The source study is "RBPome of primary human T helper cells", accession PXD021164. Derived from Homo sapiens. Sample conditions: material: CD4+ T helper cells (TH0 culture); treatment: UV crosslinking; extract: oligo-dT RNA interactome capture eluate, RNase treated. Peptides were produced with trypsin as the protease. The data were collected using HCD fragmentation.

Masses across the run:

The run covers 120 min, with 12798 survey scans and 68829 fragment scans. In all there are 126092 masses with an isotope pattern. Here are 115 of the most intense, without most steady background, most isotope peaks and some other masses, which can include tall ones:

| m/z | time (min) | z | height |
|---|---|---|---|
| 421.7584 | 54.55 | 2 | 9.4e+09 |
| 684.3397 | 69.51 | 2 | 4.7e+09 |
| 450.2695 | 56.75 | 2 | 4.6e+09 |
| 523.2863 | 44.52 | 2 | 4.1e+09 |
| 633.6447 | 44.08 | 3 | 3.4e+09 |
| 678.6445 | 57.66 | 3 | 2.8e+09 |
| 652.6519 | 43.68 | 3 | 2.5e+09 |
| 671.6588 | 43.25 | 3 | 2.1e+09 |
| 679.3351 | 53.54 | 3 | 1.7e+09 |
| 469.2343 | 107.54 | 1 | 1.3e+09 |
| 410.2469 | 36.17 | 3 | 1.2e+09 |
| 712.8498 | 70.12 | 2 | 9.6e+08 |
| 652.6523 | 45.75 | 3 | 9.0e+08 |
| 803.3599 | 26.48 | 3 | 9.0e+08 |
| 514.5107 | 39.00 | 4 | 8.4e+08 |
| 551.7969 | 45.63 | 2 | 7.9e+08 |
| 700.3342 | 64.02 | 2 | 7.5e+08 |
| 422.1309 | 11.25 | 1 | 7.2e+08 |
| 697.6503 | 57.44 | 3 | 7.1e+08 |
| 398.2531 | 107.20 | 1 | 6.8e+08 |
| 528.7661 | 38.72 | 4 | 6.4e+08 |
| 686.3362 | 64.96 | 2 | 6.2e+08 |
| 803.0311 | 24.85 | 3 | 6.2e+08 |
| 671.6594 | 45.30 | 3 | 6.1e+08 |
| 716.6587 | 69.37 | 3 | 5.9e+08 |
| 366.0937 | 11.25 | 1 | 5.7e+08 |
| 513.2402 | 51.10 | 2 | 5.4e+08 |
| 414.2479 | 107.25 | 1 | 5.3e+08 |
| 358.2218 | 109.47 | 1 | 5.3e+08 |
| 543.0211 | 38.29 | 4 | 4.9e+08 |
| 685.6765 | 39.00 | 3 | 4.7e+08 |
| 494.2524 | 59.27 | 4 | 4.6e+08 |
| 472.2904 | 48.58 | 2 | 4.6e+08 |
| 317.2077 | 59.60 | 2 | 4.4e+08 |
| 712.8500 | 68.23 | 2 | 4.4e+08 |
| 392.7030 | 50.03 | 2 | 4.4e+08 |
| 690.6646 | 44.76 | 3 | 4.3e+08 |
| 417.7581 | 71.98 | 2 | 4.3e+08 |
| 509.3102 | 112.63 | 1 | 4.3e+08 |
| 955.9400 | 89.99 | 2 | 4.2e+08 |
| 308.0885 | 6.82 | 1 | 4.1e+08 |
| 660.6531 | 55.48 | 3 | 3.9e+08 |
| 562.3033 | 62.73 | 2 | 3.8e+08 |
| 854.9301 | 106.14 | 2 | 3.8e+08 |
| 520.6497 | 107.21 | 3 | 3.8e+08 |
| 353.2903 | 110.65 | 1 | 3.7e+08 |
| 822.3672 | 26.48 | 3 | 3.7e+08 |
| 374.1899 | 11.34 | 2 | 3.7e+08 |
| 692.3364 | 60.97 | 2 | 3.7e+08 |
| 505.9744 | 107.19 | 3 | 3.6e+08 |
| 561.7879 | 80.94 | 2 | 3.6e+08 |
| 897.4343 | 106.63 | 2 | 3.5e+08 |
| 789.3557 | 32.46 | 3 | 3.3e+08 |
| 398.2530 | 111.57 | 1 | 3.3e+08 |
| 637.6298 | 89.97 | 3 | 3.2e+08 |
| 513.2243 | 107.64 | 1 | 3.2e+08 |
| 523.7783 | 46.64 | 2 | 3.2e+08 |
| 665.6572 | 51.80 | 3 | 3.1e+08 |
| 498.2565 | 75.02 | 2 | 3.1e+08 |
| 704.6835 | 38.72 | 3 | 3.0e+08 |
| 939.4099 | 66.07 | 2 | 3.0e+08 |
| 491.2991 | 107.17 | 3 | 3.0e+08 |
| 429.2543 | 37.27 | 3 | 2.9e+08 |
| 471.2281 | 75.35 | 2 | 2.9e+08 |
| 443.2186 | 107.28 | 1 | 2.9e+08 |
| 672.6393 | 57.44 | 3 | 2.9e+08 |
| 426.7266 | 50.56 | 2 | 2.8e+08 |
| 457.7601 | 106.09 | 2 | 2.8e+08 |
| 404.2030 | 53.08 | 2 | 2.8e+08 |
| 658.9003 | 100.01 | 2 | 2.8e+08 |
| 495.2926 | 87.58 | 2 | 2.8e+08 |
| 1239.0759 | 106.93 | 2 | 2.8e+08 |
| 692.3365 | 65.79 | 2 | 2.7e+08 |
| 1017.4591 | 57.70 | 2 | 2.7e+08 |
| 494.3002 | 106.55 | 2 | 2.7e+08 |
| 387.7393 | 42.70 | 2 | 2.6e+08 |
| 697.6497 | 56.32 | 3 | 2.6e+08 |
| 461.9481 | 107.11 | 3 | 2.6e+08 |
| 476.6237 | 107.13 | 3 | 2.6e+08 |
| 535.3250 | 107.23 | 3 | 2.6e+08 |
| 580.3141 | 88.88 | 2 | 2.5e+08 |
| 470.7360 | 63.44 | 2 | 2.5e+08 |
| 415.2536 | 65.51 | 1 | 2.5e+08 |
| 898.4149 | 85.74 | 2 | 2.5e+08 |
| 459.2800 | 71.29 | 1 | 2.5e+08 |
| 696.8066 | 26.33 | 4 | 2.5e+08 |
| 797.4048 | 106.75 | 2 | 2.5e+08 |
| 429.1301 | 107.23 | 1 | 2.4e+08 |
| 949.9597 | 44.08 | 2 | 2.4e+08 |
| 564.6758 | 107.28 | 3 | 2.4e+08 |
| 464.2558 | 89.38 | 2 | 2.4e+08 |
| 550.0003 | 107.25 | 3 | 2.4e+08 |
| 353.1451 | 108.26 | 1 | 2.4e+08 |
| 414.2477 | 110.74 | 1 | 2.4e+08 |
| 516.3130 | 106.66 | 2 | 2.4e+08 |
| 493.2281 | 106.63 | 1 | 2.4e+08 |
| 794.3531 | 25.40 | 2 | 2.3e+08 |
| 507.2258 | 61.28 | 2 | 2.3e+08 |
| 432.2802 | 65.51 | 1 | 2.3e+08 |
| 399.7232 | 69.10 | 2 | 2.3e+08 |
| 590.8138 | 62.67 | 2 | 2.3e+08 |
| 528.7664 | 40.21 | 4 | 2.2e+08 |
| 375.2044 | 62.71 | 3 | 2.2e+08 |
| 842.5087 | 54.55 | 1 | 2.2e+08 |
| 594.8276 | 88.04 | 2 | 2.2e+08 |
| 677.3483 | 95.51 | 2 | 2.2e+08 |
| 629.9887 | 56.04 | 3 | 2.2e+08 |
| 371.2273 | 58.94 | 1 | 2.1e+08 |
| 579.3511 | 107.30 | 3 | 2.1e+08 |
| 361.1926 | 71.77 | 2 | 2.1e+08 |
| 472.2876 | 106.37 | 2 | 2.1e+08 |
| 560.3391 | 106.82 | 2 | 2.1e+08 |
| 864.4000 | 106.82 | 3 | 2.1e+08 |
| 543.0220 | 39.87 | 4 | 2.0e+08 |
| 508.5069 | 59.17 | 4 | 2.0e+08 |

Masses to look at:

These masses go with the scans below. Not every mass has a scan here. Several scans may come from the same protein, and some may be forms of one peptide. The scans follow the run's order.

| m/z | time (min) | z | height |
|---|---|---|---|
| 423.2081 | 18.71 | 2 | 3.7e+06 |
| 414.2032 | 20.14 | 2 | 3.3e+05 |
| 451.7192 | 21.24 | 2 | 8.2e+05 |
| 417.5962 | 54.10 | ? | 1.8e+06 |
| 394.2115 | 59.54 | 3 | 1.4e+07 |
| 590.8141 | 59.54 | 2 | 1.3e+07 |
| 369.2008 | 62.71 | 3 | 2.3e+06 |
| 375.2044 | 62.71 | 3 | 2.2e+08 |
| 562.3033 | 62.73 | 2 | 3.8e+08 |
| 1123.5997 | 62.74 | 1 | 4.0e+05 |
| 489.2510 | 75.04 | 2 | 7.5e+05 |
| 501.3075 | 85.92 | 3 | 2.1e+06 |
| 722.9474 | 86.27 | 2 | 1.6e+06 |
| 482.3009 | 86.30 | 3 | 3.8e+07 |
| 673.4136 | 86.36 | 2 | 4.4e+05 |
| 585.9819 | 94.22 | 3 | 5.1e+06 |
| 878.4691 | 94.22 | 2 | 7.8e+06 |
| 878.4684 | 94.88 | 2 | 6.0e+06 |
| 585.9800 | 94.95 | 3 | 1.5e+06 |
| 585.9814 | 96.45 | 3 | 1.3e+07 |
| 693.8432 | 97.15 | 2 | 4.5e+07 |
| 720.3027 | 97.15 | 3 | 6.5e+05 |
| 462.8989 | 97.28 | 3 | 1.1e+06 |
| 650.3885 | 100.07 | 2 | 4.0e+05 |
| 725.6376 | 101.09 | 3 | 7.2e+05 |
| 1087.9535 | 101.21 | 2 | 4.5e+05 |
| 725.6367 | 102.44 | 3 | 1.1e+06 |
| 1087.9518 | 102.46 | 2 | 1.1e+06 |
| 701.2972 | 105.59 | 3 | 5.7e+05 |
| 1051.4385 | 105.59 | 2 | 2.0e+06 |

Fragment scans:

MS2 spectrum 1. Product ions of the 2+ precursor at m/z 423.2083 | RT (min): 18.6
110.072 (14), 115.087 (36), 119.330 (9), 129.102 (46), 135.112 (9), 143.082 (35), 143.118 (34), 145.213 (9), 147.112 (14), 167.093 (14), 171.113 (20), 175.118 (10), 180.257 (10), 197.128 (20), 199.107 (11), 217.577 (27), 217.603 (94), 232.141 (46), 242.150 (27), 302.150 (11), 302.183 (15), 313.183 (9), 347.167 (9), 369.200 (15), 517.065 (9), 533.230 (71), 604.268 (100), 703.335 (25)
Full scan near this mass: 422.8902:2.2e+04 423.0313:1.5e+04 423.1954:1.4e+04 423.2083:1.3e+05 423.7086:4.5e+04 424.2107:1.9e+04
Matched peaks: 604.268 (y6), 533.230 (y5), 232.141 (y2), 115.087 (a2), 143.082 (b2), 143.118 (internal-AV-CO), 242.150 (b3), 703.335 (y7), 171.113 (internal-AV), 175.118 (y1), 313.183 (b4), 347.167 (y3)
Hits: {"AAVAGEDGR": 0.99}

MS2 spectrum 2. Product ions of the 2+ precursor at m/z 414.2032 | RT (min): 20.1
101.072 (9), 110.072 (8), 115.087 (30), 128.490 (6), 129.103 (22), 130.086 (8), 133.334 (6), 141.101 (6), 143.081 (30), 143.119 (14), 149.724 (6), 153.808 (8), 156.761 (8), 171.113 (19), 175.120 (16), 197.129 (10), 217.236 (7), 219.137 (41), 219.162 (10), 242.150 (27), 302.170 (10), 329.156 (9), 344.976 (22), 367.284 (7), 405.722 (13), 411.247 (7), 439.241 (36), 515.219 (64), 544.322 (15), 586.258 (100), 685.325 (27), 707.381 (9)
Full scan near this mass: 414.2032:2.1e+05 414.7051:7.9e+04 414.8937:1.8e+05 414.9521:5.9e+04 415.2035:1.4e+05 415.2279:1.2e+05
Compared with scan 1, this peptide measures about 18.01 Da lighter. The peaks in common include scan 1's b2, b3 and y1. Shifted by that mass: that scan's y3 to 329.156, y5 to 515.219, y6 to 586.258, y7 to 685.325.
Matched peaks: 586.258 (y6), 515.219 (y5), 143.081 (b2), 115.087 (a2), 685.325 (y7), 242.150 (b3), 171.113 (internal-AV), 175.120 (y1), 143.119 (internal-AV-CO), 329.156 (y3)
Hits: {"AAVAGED[-18.0106]GR": 0.85}

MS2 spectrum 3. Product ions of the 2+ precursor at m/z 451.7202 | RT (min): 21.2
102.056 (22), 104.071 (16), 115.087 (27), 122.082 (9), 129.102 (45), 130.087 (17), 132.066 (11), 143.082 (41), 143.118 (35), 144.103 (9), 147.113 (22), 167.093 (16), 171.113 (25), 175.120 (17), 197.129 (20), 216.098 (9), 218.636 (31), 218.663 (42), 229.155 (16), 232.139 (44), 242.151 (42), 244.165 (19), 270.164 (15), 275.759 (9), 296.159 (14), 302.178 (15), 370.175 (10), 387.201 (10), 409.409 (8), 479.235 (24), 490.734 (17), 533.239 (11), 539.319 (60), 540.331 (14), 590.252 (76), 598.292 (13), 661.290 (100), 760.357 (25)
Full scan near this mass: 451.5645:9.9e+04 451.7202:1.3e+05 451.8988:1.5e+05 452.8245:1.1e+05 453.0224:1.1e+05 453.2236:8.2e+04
Matched peaks: 661.290 (y6), 590.252 (y5), 232.139 (y2), 242.151 (b3), 143.082 (b2), 143.118 (internal-AV-CO), 115.087 (a2), 760.357 (y7), 171.113 (internal-AV), 175.120 (y1), 533.239 (y4)
Hits: {"AAVAGE[+57.0215]DGR": 0.40, "AAVAGED[+57.0215]GR": 0.35}

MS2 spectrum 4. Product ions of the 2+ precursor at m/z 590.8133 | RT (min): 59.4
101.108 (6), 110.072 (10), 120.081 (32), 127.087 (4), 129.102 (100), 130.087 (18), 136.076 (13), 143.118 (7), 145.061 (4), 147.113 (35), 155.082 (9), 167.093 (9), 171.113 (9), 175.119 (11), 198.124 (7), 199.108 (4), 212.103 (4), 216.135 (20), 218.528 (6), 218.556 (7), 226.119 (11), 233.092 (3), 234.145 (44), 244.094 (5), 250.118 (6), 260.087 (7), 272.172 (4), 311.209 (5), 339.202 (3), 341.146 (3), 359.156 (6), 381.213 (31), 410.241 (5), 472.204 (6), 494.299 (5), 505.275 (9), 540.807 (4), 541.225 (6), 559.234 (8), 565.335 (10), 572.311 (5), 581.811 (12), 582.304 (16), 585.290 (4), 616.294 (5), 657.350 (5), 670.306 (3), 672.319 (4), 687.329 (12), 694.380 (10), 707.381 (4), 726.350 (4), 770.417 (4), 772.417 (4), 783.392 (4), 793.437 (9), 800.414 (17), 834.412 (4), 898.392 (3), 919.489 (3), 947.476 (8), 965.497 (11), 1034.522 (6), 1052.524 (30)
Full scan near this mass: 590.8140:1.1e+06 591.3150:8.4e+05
Matched peaks: 129.102 (y1-H2O), 234.145 (y2), 147.113 (y1), 120.081 (imm(F)), 381.213 (y3), 1052.524 (y9), 216.135 (b2), 130.087 (y1-NH3), 800.414 (b7), 582.304 (parent-NH3++), 581.811 (parent-H2O++), 687.329 (b6), 965.497 (y8), 694.380 (y6), 565.335 (y5), 793.437 (y7), 947.476 (b8), 198.124 (b2-H2O), 260.087 (internal-SD[+57.0215]), 472.204 (internal-D[+57.0215]VEA), 101.108 (a1), 359.156 (internal-SD[+57.0215]V), 1034.522 (b9), 494.299 (y4), 616.294 (b5), 772.417 (a7), 783.392 (b7-NH3), 199.108 (b2-NH3), 341.146 (internal-SD[+57.0215]V-H2O), 919.489 (a8), 670.306 (b6-NH3)
Hits: {"KSD[+57.0215]VEAIFSK": 0.90}

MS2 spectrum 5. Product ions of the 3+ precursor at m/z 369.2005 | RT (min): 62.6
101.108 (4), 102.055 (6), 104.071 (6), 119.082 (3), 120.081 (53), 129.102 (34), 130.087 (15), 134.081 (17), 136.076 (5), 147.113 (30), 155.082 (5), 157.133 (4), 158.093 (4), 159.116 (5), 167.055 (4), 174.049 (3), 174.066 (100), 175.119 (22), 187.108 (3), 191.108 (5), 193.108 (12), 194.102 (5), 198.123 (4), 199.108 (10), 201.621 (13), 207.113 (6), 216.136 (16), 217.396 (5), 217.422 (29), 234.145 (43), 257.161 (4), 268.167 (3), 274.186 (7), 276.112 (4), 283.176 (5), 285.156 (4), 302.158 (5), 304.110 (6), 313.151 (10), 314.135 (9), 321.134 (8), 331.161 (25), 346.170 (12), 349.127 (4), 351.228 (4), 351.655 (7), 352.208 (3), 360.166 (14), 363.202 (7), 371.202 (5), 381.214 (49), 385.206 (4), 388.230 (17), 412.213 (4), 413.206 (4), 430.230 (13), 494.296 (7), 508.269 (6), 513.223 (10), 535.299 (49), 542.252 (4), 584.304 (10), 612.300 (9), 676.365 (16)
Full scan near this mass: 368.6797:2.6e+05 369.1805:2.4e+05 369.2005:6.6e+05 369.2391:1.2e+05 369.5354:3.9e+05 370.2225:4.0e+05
Compared with scan 4, the neutral mass is about 75.03 Da lighter. Shared peaks include that scan's b2, y1, y2, y3 and y4. Shifted by that mass: scan 4's b6 to 612.300.
Matched peaks: 120.081 (imm(F)), 381.214 (y3), 234.145 (y2), 129.102 (y1-H2O), 147.113 (y1), 331.161 (b3), 676.365 (y6), 216.136 (b2), 130.087 (y1-NH3), 430.230 (b4), 199.108 (b2-NH3), 584.304 (a6), 313.151 (b3-H2O), 314.135 (b3-NH3), 612.300 (b6), 363.202 (b7++), 494.296 (y4), 283.176 (y5++), 191.108 (y3++), 198.123 (b2-H2O), 101.108 (a1), 412.213 (b4-H2O), 413.206 (b4-NH3)
Hits: {"KSDVE[-18.0106]AIFSK": 0.85}

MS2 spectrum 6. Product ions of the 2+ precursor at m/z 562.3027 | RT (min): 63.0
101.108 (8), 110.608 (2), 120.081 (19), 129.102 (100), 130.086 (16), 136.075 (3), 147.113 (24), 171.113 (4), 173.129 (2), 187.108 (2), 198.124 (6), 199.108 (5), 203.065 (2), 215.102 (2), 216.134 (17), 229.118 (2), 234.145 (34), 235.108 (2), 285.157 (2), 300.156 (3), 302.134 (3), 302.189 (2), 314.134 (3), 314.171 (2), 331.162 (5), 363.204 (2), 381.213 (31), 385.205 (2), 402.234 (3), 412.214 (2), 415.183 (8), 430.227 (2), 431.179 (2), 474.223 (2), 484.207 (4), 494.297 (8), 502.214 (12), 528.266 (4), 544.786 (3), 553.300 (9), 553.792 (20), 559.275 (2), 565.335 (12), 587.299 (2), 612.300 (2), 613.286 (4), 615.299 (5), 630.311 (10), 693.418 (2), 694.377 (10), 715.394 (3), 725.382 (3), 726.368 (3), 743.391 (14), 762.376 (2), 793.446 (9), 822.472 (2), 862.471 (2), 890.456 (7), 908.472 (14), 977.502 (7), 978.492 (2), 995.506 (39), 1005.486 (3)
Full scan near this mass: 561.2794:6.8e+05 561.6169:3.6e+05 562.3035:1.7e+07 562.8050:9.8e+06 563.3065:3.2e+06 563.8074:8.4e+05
Compared with scan 4, the neutral mass is about 57.02 Da lighter. The peaks in common include that scan's b2, y1, y2, y3, y4, y5, y6 and y7. Moved by the same mass: that scan's b5 to 559.275, b6 to 630.311, b7 to 743.391, b8 to 890.456, b9 to 977.502.
Matched peaks: 129.102 (y1-H2O), 995.506 (y9), 234.145 (y2), 381.213 (y3), 147.113 (y1), 553.792 (parent-NH3++), 120.081 (imm(F)), 216.134 (b2), 130.086 (y1-NH3), 743.391 (b7), 908.472 (y8), 565.335 (y5), 630.311 (b6), 694.377 (y6), 793.446 (y7), 553.300 (parent-H2O++), 415.183 (internal-DVEA), 101.108 (a1), 494.297 (y4), 977.502 (b9), 890.456 (b8), 198.124 (b2-H2O), 199.108 (b2-NH3), 331.162 (b3), 613.286 (b6-NH3), 715.394 (a7), 314.134 (b3-NH3), 300.156 (internal-VEA), 725.382 (b7-H2O), 302.134 (internal-SDV), 726.368 (b7-NH3), 402.234 (a4), 431.179 (internal-SDVE), 363.204 (y3-H2O), 430.227 (b4), 314.171 (internal-EAI), 559.275 (b5), 229.118 (internal-VE), 235.108 (internal-FS), 862.471 (a8), 612.300 (b6-H2O), 215.102 (internal-DV), 203.065 (internal-SD), 187.108 (internal-DV-CO)
Hits: {"KSDVEAIFSK": 0.99}

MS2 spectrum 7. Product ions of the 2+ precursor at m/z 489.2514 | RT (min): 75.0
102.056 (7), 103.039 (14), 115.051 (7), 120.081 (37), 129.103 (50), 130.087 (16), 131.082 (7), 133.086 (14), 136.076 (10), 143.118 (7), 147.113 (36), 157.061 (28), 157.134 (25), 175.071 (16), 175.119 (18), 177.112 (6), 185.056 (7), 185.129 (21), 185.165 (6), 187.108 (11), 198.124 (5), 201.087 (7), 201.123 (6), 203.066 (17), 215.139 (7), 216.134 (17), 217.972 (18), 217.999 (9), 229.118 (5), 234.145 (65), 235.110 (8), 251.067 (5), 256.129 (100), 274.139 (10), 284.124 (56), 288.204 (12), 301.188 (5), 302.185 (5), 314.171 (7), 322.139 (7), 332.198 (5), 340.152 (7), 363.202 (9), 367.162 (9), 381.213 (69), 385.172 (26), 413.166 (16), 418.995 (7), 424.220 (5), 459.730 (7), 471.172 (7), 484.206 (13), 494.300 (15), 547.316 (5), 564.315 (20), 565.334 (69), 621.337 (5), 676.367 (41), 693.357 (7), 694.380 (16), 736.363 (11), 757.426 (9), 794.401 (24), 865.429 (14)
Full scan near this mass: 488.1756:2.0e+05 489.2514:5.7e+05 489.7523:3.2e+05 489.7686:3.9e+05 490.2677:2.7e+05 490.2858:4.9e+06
Matched peaks: 565.334 (y5), 381.213 (y3), 234.145 (y2), 284.124 (b3-H2O), 129.103 (y1-H2O), 676.367 (y6), 120.081 (imm(F)), 147.113 (y1), 385.172 (a4), 157.134 (internal-AI-CO), 185.129 (internal-AI), 216.134 (y2-H2O), 203.066 (b2), 130.087 (y1-NH3), 175.071 (a2), 413.166 (b4), 494.300 (y4), 484.206 (b5), 274.139 (a3), 363.202 (y3-H2O), 757.426 (y7-H2O), 235.110 (internal-FS), 185.056 (b2-H2O), 332.198 (internal-AIF)
Hits: {"SDVE[-18.0106]AIFSK": 0.35, "SD[-18.0106]VEAIFSK": 0.25, "S[-18.0106]DVEAIFSK": 0.05}

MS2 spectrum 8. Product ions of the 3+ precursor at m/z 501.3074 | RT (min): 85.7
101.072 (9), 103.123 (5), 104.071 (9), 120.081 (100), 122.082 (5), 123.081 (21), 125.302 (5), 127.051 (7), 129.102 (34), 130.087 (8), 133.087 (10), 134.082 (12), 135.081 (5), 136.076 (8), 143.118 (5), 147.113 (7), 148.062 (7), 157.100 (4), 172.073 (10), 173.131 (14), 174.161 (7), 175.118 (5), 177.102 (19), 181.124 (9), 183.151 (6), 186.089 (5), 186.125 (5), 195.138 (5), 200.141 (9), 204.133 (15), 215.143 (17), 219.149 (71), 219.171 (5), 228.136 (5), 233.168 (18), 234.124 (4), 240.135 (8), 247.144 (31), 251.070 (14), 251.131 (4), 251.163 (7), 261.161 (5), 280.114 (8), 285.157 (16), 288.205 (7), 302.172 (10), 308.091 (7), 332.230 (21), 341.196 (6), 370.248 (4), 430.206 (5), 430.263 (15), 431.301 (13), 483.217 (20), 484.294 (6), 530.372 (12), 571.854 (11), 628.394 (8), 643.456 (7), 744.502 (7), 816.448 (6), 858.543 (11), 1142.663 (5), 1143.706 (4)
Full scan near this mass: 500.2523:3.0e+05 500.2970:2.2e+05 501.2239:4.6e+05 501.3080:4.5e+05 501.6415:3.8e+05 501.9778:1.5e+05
Matched peaks: 120.081 (imm(F)), 219.149 (a2), 129.102 (y1-H2O), 247.144 (b2), 332.230 (y2), 285.157 (internal-IGN), 431.301 (y3), 530.372 (y4), 858.543 (y7), 571.854 (y10++), 628.394 (y11++), 130.087 (y1-NH3), 744.502 (y6), 643.456 (y5), 147.113 (y1)
Hits: {"VFIGNLNTLVVK[+57.0215]K": 0.75}

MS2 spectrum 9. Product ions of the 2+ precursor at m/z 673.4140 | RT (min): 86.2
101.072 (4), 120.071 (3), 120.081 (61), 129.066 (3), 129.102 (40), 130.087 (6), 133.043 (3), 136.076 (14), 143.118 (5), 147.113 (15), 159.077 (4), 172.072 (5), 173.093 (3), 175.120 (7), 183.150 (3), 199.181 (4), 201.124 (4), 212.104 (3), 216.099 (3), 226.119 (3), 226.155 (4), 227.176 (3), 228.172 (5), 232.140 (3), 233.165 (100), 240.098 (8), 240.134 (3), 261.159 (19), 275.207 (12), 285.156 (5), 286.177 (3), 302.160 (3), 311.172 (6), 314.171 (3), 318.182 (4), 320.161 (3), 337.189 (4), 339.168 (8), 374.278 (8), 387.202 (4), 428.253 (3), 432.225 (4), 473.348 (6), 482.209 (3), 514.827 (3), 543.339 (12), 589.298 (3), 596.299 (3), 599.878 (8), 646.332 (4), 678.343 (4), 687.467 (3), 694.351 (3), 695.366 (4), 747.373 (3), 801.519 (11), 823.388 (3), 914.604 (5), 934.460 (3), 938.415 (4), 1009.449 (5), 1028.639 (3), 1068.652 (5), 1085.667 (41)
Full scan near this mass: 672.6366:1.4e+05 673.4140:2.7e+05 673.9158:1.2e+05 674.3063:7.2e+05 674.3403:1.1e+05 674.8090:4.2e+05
Matched peaks: 233.165 (a2), 120.081 (imm(F)), 1085.667 (y10), 129.102 (y1-H2O), 261.159 (b2), 147.113 (y1), 543.339 (y10++), 275.207 (y2), 801.519 (y7), 374.278 (y3), 599.878 (y11++), 130.087 (y1-NH3), 473.348 (y4), 914.604 (y8), 172.072 (internal-GN), 285.156 (internal-IGN), 1068.652 (y10-NH3), 228.172 (internal-VK), 432.225 (b4), 318.182 (b3), 1028.639 (y9), 428.253 (internal-NTLV), 216.099 (internal-NT), 514.827 (y9++), 687.467 (y6)
Hits: {"FIGNLNTLVVKK": 0.99}

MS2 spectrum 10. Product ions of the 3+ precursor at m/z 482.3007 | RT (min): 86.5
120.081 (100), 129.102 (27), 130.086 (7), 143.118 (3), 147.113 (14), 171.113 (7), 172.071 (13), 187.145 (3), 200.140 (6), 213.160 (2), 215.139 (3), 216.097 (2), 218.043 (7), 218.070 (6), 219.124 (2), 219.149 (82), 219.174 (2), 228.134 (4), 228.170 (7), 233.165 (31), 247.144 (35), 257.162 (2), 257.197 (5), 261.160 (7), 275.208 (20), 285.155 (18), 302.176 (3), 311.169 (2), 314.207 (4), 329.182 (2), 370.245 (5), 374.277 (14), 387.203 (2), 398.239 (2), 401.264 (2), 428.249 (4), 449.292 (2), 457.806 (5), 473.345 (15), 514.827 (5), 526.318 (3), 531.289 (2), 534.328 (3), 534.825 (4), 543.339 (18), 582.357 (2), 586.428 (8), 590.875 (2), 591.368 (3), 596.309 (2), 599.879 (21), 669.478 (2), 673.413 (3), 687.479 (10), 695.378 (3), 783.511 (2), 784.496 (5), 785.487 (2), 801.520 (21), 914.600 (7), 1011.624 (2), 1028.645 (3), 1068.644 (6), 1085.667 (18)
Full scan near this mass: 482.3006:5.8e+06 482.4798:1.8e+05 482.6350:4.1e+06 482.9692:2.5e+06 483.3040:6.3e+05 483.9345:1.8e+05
Against scan 9, this peptide measures about 99.07 Da heavier. The peaks in common include scan 9's y6, y7, y8, y9, y9++, y10, y10++ and y11++. Moved by the same mass: that scan's b4 to 531.289 (b5 here).
Matched peaks: 120.081 (imm(F)), 219.149 (a2), 247.144 (b2), 233.165 (internal-FI-CO), 129.102 (y1-H2O), 599.879 (y11++), 801.520 (y7), 275.208 (y2), 543.339 (y10++), 285.155 (internal-IGN), 1085.667 (y10), 473.345 (y4), 374.277 (y3), 147.113 (y1), 172.071 (internal-GN), 687.479 (y6), 586.428 (y5), 914.600 (y8), 130.086 (y1-NH3), 171.113 (internal-IG), 228.170 (internal-VK), 261.160 (internal-FI), 200.140 (internal-NL-CO), 1068.644 (y10-NH3), 784.496 (y7-NH3), 457.806 (y8++), 514.827 (y9++), 257.197 (y2-H2O), 228.134 (internal-NL), 314.207 (internal-TLV), 428.249 (internal-NTLV), 534.825 (y10-NH3++), 673.413 (y12++), 534.328 (y10-H2O++), 1028.645 (y9), 143.118 (internal-IG-CO), 215.139 (internal-TL), 187.145 (internal-TL-CO), 591.368 (y11-NH3++), 1011.624 (y9-NH3), 213.160 (internal-LV), 590.875 (y11-H2O++), 783.511 (y7-H2O), 216.097 (internal-NT), 311.169 (internal-LNT-H2O), 531.289 (b5), 329.182 (internal-LNT), 401.264 (y7++), 398.239 (internal-IGNL), 449.292 (y8-NH3++)
Hits: {"VFIGNLNTLVVKK": 0.99}

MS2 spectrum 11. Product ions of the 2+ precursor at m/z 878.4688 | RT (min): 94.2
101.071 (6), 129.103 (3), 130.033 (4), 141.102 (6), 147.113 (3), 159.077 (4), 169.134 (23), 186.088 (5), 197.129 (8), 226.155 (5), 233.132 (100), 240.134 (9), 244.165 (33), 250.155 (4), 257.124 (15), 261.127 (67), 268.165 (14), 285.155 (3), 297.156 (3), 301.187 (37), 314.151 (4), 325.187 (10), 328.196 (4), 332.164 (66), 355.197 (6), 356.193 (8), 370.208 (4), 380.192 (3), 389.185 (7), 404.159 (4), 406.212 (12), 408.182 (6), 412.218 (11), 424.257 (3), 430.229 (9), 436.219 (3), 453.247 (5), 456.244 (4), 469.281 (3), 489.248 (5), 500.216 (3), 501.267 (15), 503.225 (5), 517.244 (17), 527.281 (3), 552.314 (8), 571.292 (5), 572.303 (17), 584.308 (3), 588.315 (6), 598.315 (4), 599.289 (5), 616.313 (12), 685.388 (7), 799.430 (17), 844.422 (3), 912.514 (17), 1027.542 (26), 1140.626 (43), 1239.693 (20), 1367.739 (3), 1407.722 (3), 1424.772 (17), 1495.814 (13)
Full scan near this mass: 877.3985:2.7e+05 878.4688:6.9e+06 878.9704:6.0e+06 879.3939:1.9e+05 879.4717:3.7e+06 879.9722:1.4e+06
Matched peaks: 233.132 (a2), 261.127 (b2), 332.164 (b3), 1140.626 (y10), 244.165 (y2), 1027.542 (y9), 1239.693 (y11), 799.430 (y7), 517.244 (b5), 1424.772 (y13), 572.303 (y5), 912.514 (y8), 257.124 (internal-AGQ), 501.267 (y4), 268.165 (b3-CH4SO), 1495.814 (y14), 616.313 (b6), 412.218 (y3-H2O), 325.187 (b4-CH4SO), 430.229 (y3), 552.314 (b6-CH4SO), 197.129 (b2-CH4SO), 356.193 (internal-AGQV), 685.388 (y6), 389.185 (b4), 588.315 (a6), 101.071 (imm(Q)), 453.247 (b5-CH4SO), 226.155 (y2-H2O), 186.088 (internal-GQ), 599.289 (b6-NH3), 489.248 (a5), 314.151 (b3-H2O), 370.208 (internal-IAGQ), 456.244 (internal-QVLD), 129.103 (y1-H2O), 500.216 (b5-NH3), 285.155 (internal-GQV), 147.113 (y1), 844.422 (b8)
Hits: {"M[+15.9949]IAGQVLDINLAAE[+57.0215]PK": 0.75}

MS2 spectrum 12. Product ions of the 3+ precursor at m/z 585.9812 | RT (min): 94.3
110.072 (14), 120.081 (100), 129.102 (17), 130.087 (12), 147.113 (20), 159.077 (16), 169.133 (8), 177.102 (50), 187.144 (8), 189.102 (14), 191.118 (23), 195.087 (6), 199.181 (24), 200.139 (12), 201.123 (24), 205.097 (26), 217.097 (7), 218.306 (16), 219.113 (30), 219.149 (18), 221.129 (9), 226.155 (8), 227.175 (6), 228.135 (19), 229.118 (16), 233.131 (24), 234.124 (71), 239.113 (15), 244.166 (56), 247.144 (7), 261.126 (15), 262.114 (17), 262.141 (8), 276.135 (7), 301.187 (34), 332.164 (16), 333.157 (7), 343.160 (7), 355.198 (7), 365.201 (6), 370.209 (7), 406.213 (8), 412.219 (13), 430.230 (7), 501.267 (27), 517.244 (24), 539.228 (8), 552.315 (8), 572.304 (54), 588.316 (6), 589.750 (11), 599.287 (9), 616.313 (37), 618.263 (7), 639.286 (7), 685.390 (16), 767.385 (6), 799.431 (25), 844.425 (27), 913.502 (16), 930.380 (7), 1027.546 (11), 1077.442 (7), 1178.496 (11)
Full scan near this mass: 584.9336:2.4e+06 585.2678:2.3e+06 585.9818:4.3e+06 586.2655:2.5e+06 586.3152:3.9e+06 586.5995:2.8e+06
Matched peaks: 244.166 (y2), 572.304 (y5), 616.313 (b6), 844.425 (b8), 501.267 (y4), 799.431 (y7), 517.244 (b5), 233.131 (a2), 147.113 (y1), 129.102 (y1-H2O), 685.390 (y6), 332.164 (b3), 261.126 (b2), 412.219 (y3-H2O), 130.087 (y1-NH3), 1027.546 (y9), 599.287 (b6-NH3), 226.155 (y2-H2O), 552.315 (b6-CH4SO), 430.230 (y3), 343.160 (internal-DIN), 370.209 (internal-IAGQ), 588.316 (a6)
Hits: {"M[+15.9949]IAGQVLDINLAAE[+57.0215]PK": 0.75}

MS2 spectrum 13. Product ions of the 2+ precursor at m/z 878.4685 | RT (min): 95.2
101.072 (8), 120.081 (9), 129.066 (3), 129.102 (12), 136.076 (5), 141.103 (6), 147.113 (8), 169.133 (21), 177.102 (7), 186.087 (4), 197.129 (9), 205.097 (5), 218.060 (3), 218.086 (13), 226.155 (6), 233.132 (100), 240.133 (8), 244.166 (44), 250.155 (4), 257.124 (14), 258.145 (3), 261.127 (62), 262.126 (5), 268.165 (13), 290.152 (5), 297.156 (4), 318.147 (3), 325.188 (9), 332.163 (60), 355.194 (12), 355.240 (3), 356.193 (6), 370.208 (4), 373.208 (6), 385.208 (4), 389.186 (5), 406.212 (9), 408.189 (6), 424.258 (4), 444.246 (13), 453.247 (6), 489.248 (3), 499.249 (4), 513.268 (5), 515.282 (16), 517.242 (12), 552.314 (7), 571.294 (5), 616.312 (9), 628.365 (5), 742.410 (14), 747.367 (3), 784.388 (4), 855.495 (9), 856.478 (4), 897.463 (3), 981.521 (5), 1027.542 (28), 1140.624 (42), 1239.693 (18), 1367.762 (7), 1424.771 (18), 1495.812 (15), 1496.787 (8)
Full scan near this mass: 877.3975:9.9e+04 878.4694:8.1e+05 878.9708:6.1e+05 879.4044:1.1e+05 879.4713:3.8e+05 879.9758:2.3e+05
Matched peaks: 233.132 (a2), 261.127 (b2), 332.163 (b3), 244.166 (y2), 1140.624 (y10), 1027.542 (y9), 1239.693 (y11), 1424.771 (y13), 515.282 (y5), 1495.812 (y14), 742.410 (y7), 257.124 (internal-AGQ), 268.165 (b3-CH4SO), 444.246 (y4), 129.102 (y1-H2O), 517.242 (b5), 355.194 (y3-H2O), 616.312 (b6), 197.129 (b2-CH4SO), 325.188 (b4-CH4SO), 855.495 (y8), 101.072 (imm(Q)), 147.113 (y1), 552.314 (b6-CH4SO), 1367.762 (y12), 356.193 (internal-AGQV), 226.155 (y2-H2O), 453.247 (b5-CH4SO), 373.208 (y3), 628.365 (y6), 389.186 (b4), 513.268 (internal-QVLD[+57.0215]), 186.087 (internal-GQ), 385.208 (internal-VLD[+57.0215]), 370.208 (internal-IAGQ), 129.066 (internal-AG), 489.248 (a5)
Hits: {"M[+15.9949]IAGQVLD[+57.0215]INLAAEPK": 0.90}

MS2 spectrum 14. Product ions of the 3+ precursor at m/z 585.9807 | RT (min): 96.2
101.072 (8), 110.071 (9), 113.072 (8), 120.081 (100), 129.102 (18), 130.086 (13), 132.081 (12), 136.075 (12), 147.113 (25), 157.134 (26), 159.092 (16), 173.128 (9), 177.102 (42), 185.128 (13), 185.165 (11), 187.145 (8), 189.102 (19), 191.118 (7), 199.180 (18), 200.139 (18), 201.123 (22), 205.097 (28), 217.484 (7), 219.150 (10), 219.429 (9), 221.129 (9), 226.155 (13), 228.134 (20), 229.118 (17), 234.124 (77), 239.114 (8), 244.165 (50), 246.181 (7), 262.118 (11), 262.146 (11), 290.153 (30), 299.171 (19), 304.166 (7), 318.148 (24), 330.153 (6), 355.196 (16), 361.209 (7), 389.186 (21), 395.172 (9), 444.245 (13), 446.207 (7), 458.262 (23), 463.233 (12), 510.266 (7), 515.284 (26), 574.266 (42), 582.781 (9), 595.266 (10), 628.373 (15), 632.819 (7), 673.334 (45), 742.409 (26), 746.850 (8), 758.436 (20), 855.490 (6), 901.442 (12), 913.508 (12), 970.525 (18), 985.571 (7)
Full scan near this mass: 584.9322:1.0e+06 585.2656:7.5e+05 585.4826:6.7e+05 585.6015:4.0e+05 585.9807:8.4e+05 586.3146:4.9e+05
Same neutral mass as scan 13, in a different charge state. A modification may sit on another residue here, which would move the fragments between the two sites. Recurring here: that scan's y1, y2, y4, y5, y6, y7 and y8.
Matched peaks: 244.165 (y2), 673.334 (b6), 574.266 (b5), 290.153 (a2), 742.409 (y7), 515.284 (y5), 147.113 (y1), 318.148 (b2), 389.186 (b3), 299.171 (internal-NLA), 970.525 (y9), 129.102 (y1-H2O), 355.196 (y3-H2O), 628.373 (y6), 130.086 (y1-NH3), 444.245 (y4), 226.155 (y2-H2O), 901.442 (b8), 101.072 (imm(Q)), 446.207 (b4), 510.266 (b5-CH4SO), 855.490 (y8)
Hits: {"[+57.0215]-M[+15.9949]IAGQVLDINLAAEPK": 0.75}

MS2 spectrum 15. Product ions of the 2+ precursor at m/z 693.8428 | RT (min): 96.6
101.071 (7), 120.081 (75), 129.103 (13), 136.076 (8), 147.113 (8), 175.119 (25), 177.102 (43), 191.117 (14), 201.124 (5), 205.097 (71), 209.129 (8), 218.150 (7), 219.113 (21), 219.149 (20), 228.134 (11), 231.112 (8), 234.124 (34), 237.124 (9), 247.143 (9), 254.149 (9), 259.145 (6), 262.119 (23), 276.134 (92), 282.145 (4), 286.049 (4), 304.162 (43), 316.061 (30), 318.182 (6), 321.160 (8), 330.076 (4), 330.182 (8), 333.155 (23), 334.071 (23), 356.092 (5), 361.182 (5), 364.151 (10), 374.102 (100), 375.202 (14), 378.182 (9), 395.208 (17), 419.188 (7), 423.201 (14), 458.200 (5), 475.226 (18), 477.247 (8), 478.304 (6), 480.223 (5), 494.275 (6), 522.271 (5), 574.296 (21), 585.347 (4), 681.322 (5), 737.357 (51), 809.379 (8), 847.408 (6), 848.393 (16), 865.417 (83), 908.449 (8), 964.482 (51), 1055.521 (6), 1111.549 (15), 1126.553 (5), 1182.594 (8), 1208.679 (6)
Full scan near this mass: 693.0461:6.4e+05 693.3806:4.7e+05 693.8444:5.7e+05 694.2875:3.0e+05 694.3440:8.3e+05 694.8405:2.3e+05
Matched peaks: 276.134 (b3), 865.417 (y6), 120.081 (imm(F)), 205.097 (b2), 964.482 (y7), 737.357 (y5), 177.102 (a2), 175.119 (y1), 574.296 (y4), 219.113 (internal-FA), 219.149 (internal-FV-CO), 475.226 (y3), 395.208 (a4), 848.393 (y6-NH3), 1111.549 (y8), 191.117 (internal-FA-CO), 375.202 (internal-FVQ), 423.201 (b4), 228.134 (internal-VQ), 247.143 (internal-FV), 136.076 (imm(Y)), 1182.594 (y9), 101.071 (imm(Q)), 318.182 (internal-AFV), 847.408 (y6-H2O), 494.275 (a5), 361.182 (y2), 522.271 (b5), 458.200 (y3-NH3)
Hits: {"GFAFVQYVNE[+57.0215]R": 0.75}

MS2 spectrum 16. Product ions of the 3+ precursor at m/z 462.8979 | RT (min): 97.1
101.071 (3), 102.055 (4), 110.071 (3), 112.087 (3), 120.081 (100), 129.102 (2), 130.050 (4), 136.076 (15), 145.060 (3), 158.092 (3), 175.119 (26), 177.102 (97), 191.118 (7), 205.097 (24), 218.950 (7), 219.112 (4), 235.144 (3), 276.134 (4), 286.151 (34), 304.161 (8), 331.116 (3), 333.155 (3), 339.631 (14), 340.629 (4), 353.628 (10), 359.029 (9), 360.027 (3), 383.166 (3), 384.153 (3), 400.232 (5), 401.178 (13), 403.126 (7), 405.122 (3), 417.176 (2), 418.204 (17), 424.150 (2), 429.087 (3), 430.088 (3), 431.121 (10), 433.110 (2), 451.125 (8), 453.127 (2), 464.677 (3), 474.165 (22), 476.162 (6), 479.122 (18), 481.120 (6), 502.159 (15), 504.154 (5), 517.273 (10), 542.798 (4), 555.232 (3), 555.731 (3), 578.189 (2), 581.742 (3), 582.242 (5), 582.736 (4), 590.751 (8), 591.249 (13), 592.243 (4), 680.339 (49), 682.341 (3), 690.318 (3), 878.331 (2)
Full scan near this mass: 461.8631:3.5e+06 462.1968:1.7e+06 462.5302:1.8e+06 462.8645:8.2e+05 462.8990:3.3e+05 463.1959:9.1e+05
Matched peaks: -
Hits: not identified

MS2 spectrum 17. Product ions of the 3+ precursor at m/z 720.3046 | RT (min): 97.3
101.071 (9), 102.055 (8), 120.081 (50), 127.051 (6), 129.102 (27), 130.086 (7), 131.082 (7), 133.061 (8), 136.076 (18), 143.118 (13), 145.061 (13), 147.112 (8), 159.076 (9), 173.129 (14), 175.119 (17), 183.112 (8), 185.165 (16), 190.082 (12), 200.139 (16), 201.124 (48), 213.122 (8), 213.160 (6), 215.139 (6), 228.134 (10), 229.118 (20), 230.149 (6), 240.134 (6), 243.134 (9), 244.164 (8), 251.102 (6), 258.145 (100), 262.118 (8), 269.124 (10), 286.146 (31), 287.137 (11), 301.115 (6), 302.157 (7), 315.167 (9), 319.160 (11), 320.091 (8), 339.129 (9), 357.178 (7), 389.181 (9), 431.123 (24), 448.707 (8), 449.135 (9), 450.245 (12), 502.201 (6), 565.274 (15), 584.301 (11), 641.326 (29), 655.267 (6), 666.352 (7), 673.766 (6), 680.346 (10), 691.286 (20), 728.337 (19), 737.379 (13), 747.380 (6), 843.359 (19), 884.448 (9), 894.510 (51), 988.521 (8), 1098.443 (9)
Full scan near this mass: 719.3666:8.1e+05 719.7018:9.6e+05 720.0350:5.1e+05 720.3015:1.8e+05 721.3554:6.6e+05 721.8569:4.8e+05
Matched peaks: -
Hits: none found

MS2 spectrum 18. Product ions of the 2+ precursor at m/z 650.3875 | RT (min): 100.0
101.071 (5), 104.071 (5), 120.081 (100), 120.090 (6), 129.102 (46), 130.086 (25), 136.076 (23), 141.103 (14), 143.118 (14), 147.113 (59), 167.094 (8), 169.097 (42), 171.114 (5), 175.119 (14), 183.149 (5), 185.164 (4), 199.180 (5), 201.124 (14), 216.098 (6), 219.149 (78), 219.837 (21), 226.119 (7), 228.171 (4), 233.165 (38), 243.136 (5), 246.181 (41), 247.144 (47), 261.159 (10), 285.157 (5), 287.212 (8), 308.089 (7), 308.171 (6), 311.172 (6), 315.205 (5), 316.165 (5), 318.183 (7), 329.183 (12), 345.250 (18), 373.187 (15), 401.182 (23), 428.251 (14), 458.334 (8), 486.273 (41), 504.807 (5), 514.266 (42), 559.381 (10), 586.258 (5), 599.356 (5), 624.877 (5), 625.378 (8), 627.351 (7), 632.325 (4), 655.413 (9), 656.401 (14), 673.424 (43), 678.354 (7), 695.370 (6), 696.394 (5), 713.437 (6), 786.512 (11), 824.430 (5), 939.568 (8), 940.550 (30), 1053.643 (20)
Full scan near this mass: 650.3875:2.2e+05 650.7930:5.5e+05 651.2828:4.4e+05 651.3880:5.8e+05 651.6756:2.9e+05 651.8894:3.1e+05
Compared with scan 10, this peptide measures about 145.12 Da lighter. The peaks in common include that scan's b2 and y1. Shifted by that mass: scan 10's y10 to 940.550 (y9 here).
Matched peaks: 120.081 (imm(F)), 219.149 (a2), 147.113 (y1), 247.144 (b2), 129.102 (y1-H2O), 673.424 (y6), 514.266 (b5), 486.273 (a5), 246.181 (y2), 233.165 (internal-FI-CO), 940.550 (y9), 130.086 (y1-NH3), 345.250 (y3), 656.401 (y6-NH3), 143.118 (internal-IG-CO), 428.251 (internal-NTLV), 329.183 (internal-LNT), 786.512 (y7), 261.159 (internal-FI), 559.381 (y5), 655.413 (y6-H2O), 458.334 (y4), 318.183 (internal-FIG), 627.351 (b6), 216.098 (internal-NT), 311.172 (internal-LNT-H2O), 824.430 (b8-H2O), 599.356 (a6), 171.114 (internal-IG), 228.171 (y2-H2O)
Hits: {"VFIGN[-17.0265]LNTLVVK": 0.70}

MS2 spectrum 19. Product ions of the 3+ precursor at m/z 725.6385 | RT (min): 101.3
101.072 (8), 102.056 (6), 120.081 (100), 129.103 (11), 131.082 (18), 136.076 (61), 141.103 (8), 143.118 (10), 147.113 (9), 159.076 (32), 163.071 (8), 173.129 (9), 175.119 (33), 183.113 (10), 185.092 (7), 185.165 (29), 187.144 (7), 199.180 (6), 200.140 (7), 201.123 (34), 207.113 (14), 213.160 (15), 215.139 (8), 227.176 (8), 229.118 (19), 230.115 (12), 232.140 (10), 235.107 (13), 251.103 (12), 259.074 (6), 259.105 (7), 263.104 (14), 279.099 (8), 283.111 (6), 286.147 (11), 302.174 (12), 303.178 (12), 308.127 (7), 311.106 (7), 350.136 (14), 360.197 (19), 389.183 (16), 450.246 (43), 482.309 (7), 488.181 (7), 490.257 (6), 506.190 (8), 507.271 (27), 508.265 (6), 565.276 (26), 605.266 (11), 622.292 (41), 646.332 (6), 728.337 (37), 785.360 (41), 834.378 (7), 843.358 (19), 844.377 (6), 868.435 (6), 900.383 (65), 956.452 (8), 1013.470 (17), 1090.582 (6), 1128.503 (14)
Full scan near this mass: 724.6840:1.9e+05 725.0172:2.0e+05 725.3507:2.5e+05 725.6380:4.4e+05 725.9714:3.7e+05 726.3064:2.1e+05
Matched peaks: 120.081 (imm(F)), 900.383 (y6), 136.076 (imm(Y)), 450.246 (y3), 622.292 (y4), 785.360 (y5), 201.123 (internal-DL-CO), 175.119 (y1), 159.076 (b2), 229.118 (internal-DL), 131.082 (a2), 1013.470 (y7), 263.104 (internal-FD), 1128.503 (y8), 350.136 (internal-SFD), 207.113 (internal-SF-CO), 235.107 (internal-SF), 303.178 (y2), 251.103 (internal-DY-CO), 230.115 (b3), 286.147 (y2-NH3), 605.266 (y4-NH3), 279.099 (internal-DY), 101.072 (imm(Q)), 506.190 (b5), 488.181 (b5-H2O), 308.127 (internal-YGS), 311.106 (internal-M[+15.9949]Y), 283.111 (internal-M[+15.9949]Y-CO), 102.056 (imm(E))
Hits: {"SAAEM[+15.9949]YGSSFDLDYD[+57.0215]FQR": 0.55, "SAAEM[+15.9949]YGSSFDLD[+57.0215]YDFQR": 0.15}

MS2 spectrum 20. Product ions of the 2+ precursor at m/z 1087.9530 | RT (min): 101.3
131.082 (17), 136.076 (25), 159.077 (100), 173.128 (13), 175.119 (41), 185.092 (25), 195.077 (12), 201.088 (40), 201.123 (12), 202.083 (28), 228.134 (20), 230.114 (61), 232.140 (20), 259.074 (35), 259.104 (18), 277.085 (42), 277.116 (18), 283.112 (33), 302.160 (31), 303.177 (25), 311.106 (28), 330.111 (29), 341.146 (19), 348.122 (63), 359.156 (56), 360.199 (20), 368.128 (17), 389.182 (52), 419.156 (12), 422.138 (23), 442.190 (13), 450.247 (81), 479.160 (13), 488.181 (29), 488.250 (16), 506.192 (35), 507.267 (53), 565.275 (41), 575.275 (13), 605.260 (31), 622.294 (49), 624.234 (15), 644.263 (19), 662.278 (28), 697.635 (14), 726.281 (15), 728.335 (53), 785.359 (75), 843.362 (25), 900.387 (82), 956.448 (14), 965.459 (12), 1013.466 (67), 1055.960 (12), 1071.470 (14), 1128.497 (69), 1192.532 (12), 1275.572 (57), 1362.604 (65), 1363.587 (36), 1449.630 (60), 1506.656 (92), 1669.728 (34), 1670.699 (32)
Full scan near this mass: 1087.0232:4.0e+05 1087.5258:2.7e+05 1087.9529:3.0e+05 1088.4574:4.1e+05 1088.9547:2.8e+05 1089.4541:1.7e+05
Matched peaks: 159.077 (b2), 1506.656 (y12), 900.387 (y6), 450.247 (y3), 785.359 (y5), 1128.497 (y8), 1013.466 (y7), 1362.604 (y10), 348.122 (internal-AEM[+15.9949]), 230.114 (b3), 1449.630 (y11), 1275.572 (y9), 359.156 (b4), 622.294 (y4), 277.085 (internal-EM[+15.9949]), 175.119 (y1), 201.088 (internal-AE), 259.074 (internal-EM[+15.9949]-H2O), 506.192 (b5), 1669.728 (y13), 283.112 (internal-M[+15.9949]Y-CO), 605.260 (b6-CH4SO), 488.181 (b5-H2O), 330.111 (internal-AEM[+15.9949]-H2O), 662.278 (b7-CH4SO), 311.106 (internal-M[+15.9949]Y), 136.076 (imm(Y)), 303.177 (y2), 341.146 (b4-H2O), 368.128 (internal-M[+15.9949]YG), 131.082 (a2), 726.281 (b7), 1055.960 (parent-CH4SO++)
Hits: {"SAAEM[+15.9949]YGSSFDLDYD[+57.0215]FQR": 0.35, "SAAEM[+15.9949]YGSSFDLD[+57.0215]YDFQR": 0.25, "SAAEM[+15.9949]YGSSFD[+57.0215]LDYDFQR": 0.05}

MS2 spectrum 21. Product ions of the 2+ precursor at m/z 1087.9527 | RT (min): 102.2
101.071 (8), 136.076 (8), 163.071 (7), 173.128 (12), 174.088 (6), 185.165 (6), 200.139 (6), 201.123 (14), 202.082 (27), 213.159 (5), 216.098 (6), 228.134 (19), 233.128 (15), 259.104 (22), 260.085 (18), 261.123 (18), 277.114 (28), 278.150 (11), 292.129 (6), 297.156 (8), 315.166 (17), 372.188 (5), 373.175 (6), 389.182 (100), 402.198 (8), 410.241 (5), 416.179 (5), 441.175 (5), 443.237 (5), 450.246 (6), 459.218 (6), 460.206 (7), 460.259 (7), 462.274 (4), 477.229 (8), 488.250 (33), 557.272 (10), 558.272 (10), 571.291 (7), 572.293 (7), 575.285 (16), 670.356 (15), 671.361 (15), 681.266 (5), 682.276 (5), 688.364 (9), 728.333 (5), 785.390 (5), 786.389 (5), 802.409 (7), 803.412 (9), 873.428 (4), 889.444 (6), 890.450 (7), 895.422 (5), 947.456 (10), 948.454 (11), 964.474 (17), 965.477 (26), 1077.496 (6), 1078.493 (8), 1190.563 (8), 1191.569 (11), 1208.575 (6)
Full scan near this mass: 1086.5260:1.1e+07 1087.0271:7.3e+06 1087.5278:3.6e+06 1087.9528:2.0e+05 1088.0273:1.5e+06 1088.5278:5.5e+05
Matched peaks: 101.071 (imm(Q)), 136.076 (imm(Y)), 450.246 (y3), 216.098 (b2), 728.333 (y5), 416.179 (b4)
Hits: {"[+57.0215]-SAAEM[+15.9949]YGSSFDLDYDFQR": 0.35}

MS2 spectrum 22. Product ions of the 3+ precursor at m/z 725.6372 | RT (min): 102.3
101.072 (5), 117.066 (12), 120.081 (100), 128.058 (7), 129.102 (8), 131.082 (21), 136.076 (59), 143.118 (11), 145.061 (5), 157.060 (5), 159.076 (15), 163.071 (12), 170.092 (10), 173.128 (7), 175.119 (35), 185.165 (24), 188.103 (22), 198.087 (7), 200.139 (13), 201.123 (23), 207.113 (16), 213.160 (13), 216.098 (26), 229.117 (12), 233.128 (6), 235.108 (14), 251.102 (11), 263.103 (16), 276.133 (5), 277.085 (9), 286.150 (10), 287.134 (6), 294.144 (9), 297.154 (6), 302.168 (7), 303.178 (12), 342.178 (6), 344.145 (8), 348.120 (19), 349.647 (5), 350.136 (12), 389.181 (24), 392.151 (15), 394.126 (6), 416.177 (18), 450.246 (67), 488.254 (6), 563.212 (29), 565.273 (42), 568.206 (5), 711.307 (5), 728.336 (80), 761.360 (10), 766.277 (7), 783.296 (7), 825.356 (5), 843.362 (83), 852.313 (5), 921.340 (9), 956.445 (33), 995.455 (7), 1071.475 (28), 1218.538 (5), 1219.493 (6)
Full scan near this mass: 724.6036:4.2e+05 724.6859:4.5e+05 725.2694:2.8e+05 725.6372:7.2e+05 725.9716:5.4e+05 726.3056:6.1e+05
Matched peaks: 120.081 (imm(F)), 843.362 (y6), 728.336 (y5), 450.246 (y3), 136.076 (imm(Y)), 565.273 (y4), 175.119 (y1), 956.445 (y7), 563.212 (b5), 1071.475 (y8), 216.098 (b2), 201.123 (internal-DL-CO), 188.103 (a2), 348.120 (internal-AEM[+15.9949]), 416.177 (b4), 207.113 (internal-SF-CO), 263.103 (internal-FD), 235.108 (internal-SF), 117.066 (a1), 303.178 (y2), 229.117 (internal-DL), 350.136 (internal-SFD), 286.150 (y2-NH3), 277.085 (internal-EM[+15.9949]), 344.145 (internal-DLD), 198.087 (b2-H2O), 783.296 (b7), 287.134 (b3), 394.126 (internal-DYD), 825.356 (y6-H2O), 145.061 (b1), 852.313 (b8-H2O), 711.307 (y5-NH3), 276.133 (internal-FQ), 1218.538 (y9), 101.072 (imm(Q))
Hits: {"[+57.0215]-SAAEM[+15.9949]YGSSFDLDYDFQR": 0.85}

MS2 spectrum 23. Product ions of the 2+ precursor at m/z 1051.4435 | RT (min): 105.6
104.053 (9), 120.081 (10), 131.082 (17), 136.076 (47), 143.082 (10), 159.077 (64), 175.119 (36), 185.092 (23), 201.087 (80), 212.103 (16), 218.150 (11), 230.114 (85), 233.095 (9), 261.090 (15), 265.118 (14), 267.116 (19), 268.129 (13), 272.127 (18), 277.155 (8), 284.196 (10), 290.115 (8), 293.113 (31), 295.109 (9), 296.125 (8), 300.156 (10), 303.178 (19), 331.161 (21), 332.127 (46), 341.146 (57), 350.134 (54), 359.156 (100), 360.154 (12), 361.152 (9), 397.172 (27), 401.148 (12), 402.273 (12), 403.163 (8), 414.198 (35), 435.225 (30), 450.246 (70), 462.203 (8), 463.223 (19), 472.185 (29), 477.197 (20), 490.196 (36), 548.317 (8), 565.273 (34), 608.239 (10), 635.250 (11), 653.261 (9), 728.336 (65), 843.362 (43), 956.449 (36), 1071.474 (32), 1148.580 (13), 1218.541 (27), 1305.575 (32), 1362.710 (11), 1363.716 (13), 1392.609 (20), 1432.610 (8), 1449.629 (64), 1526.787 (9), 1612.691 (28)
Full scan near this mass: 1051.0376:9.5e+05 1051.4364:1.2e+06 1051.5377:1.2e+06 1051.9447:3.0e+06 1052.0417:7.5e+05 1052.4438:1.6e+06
Compared with scan 22, the neutral mass is about 73.02 Da lighter. Shared peaks include that scan's y2, y3, y4, y5, y6, y7, y8 and y9. Moved by the same mass: scan 22's b5 to 490.196.
Matched peaks: 359.156 (b4), 230.114 (b3), 201.087 (internal-AE), 450.246 (y3), 728.336 (y5), 159.077 (b2), 1449.629 (y12), 341.146 (b4-H2O), 350.134 (internal-SFD), 136.076 (imm(Y)), 332.127 (internal-AEM), 843.362 (y6), 490.196 (b5), 175.119 (y1), 956.449 (y7), 565.273 (y4), 1305.575 (y10), 1071.474 (y8), 472.185 (b5-H2O), 1612.691 (y13), 1218.541 (y9), 331.161 (a4), 1392.609 (y11), 303.178 (y2), 267.116 (internal-MY-CO), 131.082 (a2), 212.103 (b3-H2O), 261.090 (internal-EM), 635.250 (b6-H2O), 120.081 (imm(F)), 143.082 (internal-AA), 104.053 (imm(M)), 233.095 (internal-EM-CO), 653.261 (b6), 295.109 (internal-MY), 403.163 (internal-AAEM), 462.203 (a5), 1432.610 (y12-NH3)
Hits: {"SAAEMYGSSFDLDYDFQR": 0.99}

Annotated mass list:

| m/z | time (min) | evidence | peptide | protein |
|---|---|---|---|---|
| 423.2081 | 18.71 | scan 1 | AAVAGEDGR | HNRNPC (or a close relative) |
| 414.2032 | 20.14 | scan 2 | AAVAGED[-18.0106]GR | HNRNPC (or a close relative) |
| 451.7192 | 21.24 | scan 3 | AAVAGE[+57.0215]DGR (only a guess) | HNRNPC (or a close relative), if the peptide is right |
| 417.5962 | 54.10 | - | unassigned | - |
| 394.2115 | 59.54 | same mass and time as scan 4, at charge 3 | KSD[+57.0215]VEAIFSK | HNRNPC (or a close relative) |
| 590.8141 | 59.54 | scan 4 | KSD[+57.0215]VEAIFSK | HNRNPC (or a close relative) |
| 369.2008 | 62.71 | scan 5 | KSDVE[-18.0106]AIFSK | HNRNPC (or a close relative) |
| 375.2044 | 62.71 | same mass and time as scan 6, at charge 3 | KSDVEAIFSK | HNRNPC (or a close relative) |
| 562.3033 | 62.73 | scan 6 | KSDVEAIFSK | HNRNPC (or a close relative) |
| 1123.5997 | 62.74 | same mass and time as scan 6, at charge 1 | KSDVEAIFSK | HNRNPC (or a close relative) |
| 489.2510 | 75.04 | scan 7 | SDVE[-18.0106]AIFSK (only a guess) | HNRNPC (or a close relative), if the peptide is right |
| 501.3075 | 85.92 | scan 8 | VFIGNLNTLVVK[+57.0215]K (uncertain) | HNRNPC (or a close relative), if the peptide is right |
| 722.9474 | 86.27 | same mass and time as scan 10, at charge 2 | VFIGNLNTLVVKK | HNRNPC (or a close relative) |
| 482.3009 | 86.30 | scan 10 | VFIGNLNTLVVKK | HNRNPC (or a close relative) |
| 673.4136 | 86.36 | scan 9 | FIGNLNTLVVKK | HNRNPC (or a close relative) |
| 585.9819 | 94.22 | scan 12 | M[+15.9949]IAGQVLDINLAAE[+57.0215]PK (uncertain) | HNRNPC, if the peptide is right |
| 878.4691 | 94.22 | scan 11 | M[+15.9949]IAGQVLDINLAAE[+57.0215]PK (uncertain) | HNRNPC, if the peptide is right |
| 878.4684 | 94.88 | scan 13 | M[+15.9949]IAGQVLD[+57.0215]INLAAEPK | HNRNPC |
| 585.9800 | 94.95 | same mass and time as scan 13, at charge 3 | M[+15.9949]IAGQVLD[+57.0215]INLAAEPK | HNRNPC |
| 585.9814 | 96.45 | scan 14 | [+57.0215]-M[+15.9949]IAGQVLDINLAAEPK (uncertain) | HNRNPC, if the peptide is right |
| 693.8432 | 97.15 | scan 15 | GFAFVQYVNE[+57.0215]R (uncertain) | HNRNPC, if the peptide is right |
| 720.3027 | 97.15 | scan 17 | unassigned | - |
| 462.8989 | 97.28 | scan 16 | unassigned | - |
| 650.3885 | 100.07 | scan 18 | VFIGN[-17.0265]LNTLVVK (uncertain) | HNRNPC (or a close relative), if the peptide is right |
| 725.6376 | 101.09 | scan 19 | SAAEM[+15.9949]YGSSFDLDYD[+57.0215]FQR (uncertain) | a variant or close relative of HNRNPC, if the peptide is right |
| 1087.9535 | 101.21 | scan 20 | SAAEM[+15.9949]YGSSFDLDYD[+57.0215]FQR (only a guess) | a variant or close relative of HNRNPC, if the peptide is right |
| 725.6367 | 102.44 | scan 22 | [+57.0215]-SAAEM[+15.9949]YGSSFDLDYDFQR | a variant or close relative of HNRNPC |
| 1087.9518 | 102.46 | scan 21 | [+57.0215]-SAAEM[+15.9949]YGSSFDLDYDFQR (only a guess) | a variant or close relative of HNRNPC, if the peptide is right |
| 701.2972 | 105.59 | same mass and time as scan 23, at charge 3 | SAAEMYGSSFDLDYDFQR | a variant or close relative of HNRNPC |
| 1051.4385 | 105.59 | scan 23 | SAAEMYGSSFDLDYDFQR | a variant or close relative of HNRNPC |

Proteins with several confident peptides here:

- Scans 1, 2, 4, 5, 6, 9, 10, 13, 22 and 23: 6 peptides of Heterogeneous nuclear ribonucleoproteins C1/C2 (HNRNPC, P07910) or of its close relatives. Scans 3, 7, 8, 11, 12, 14, 15, 18, 19, 20 and 21 may belong here too.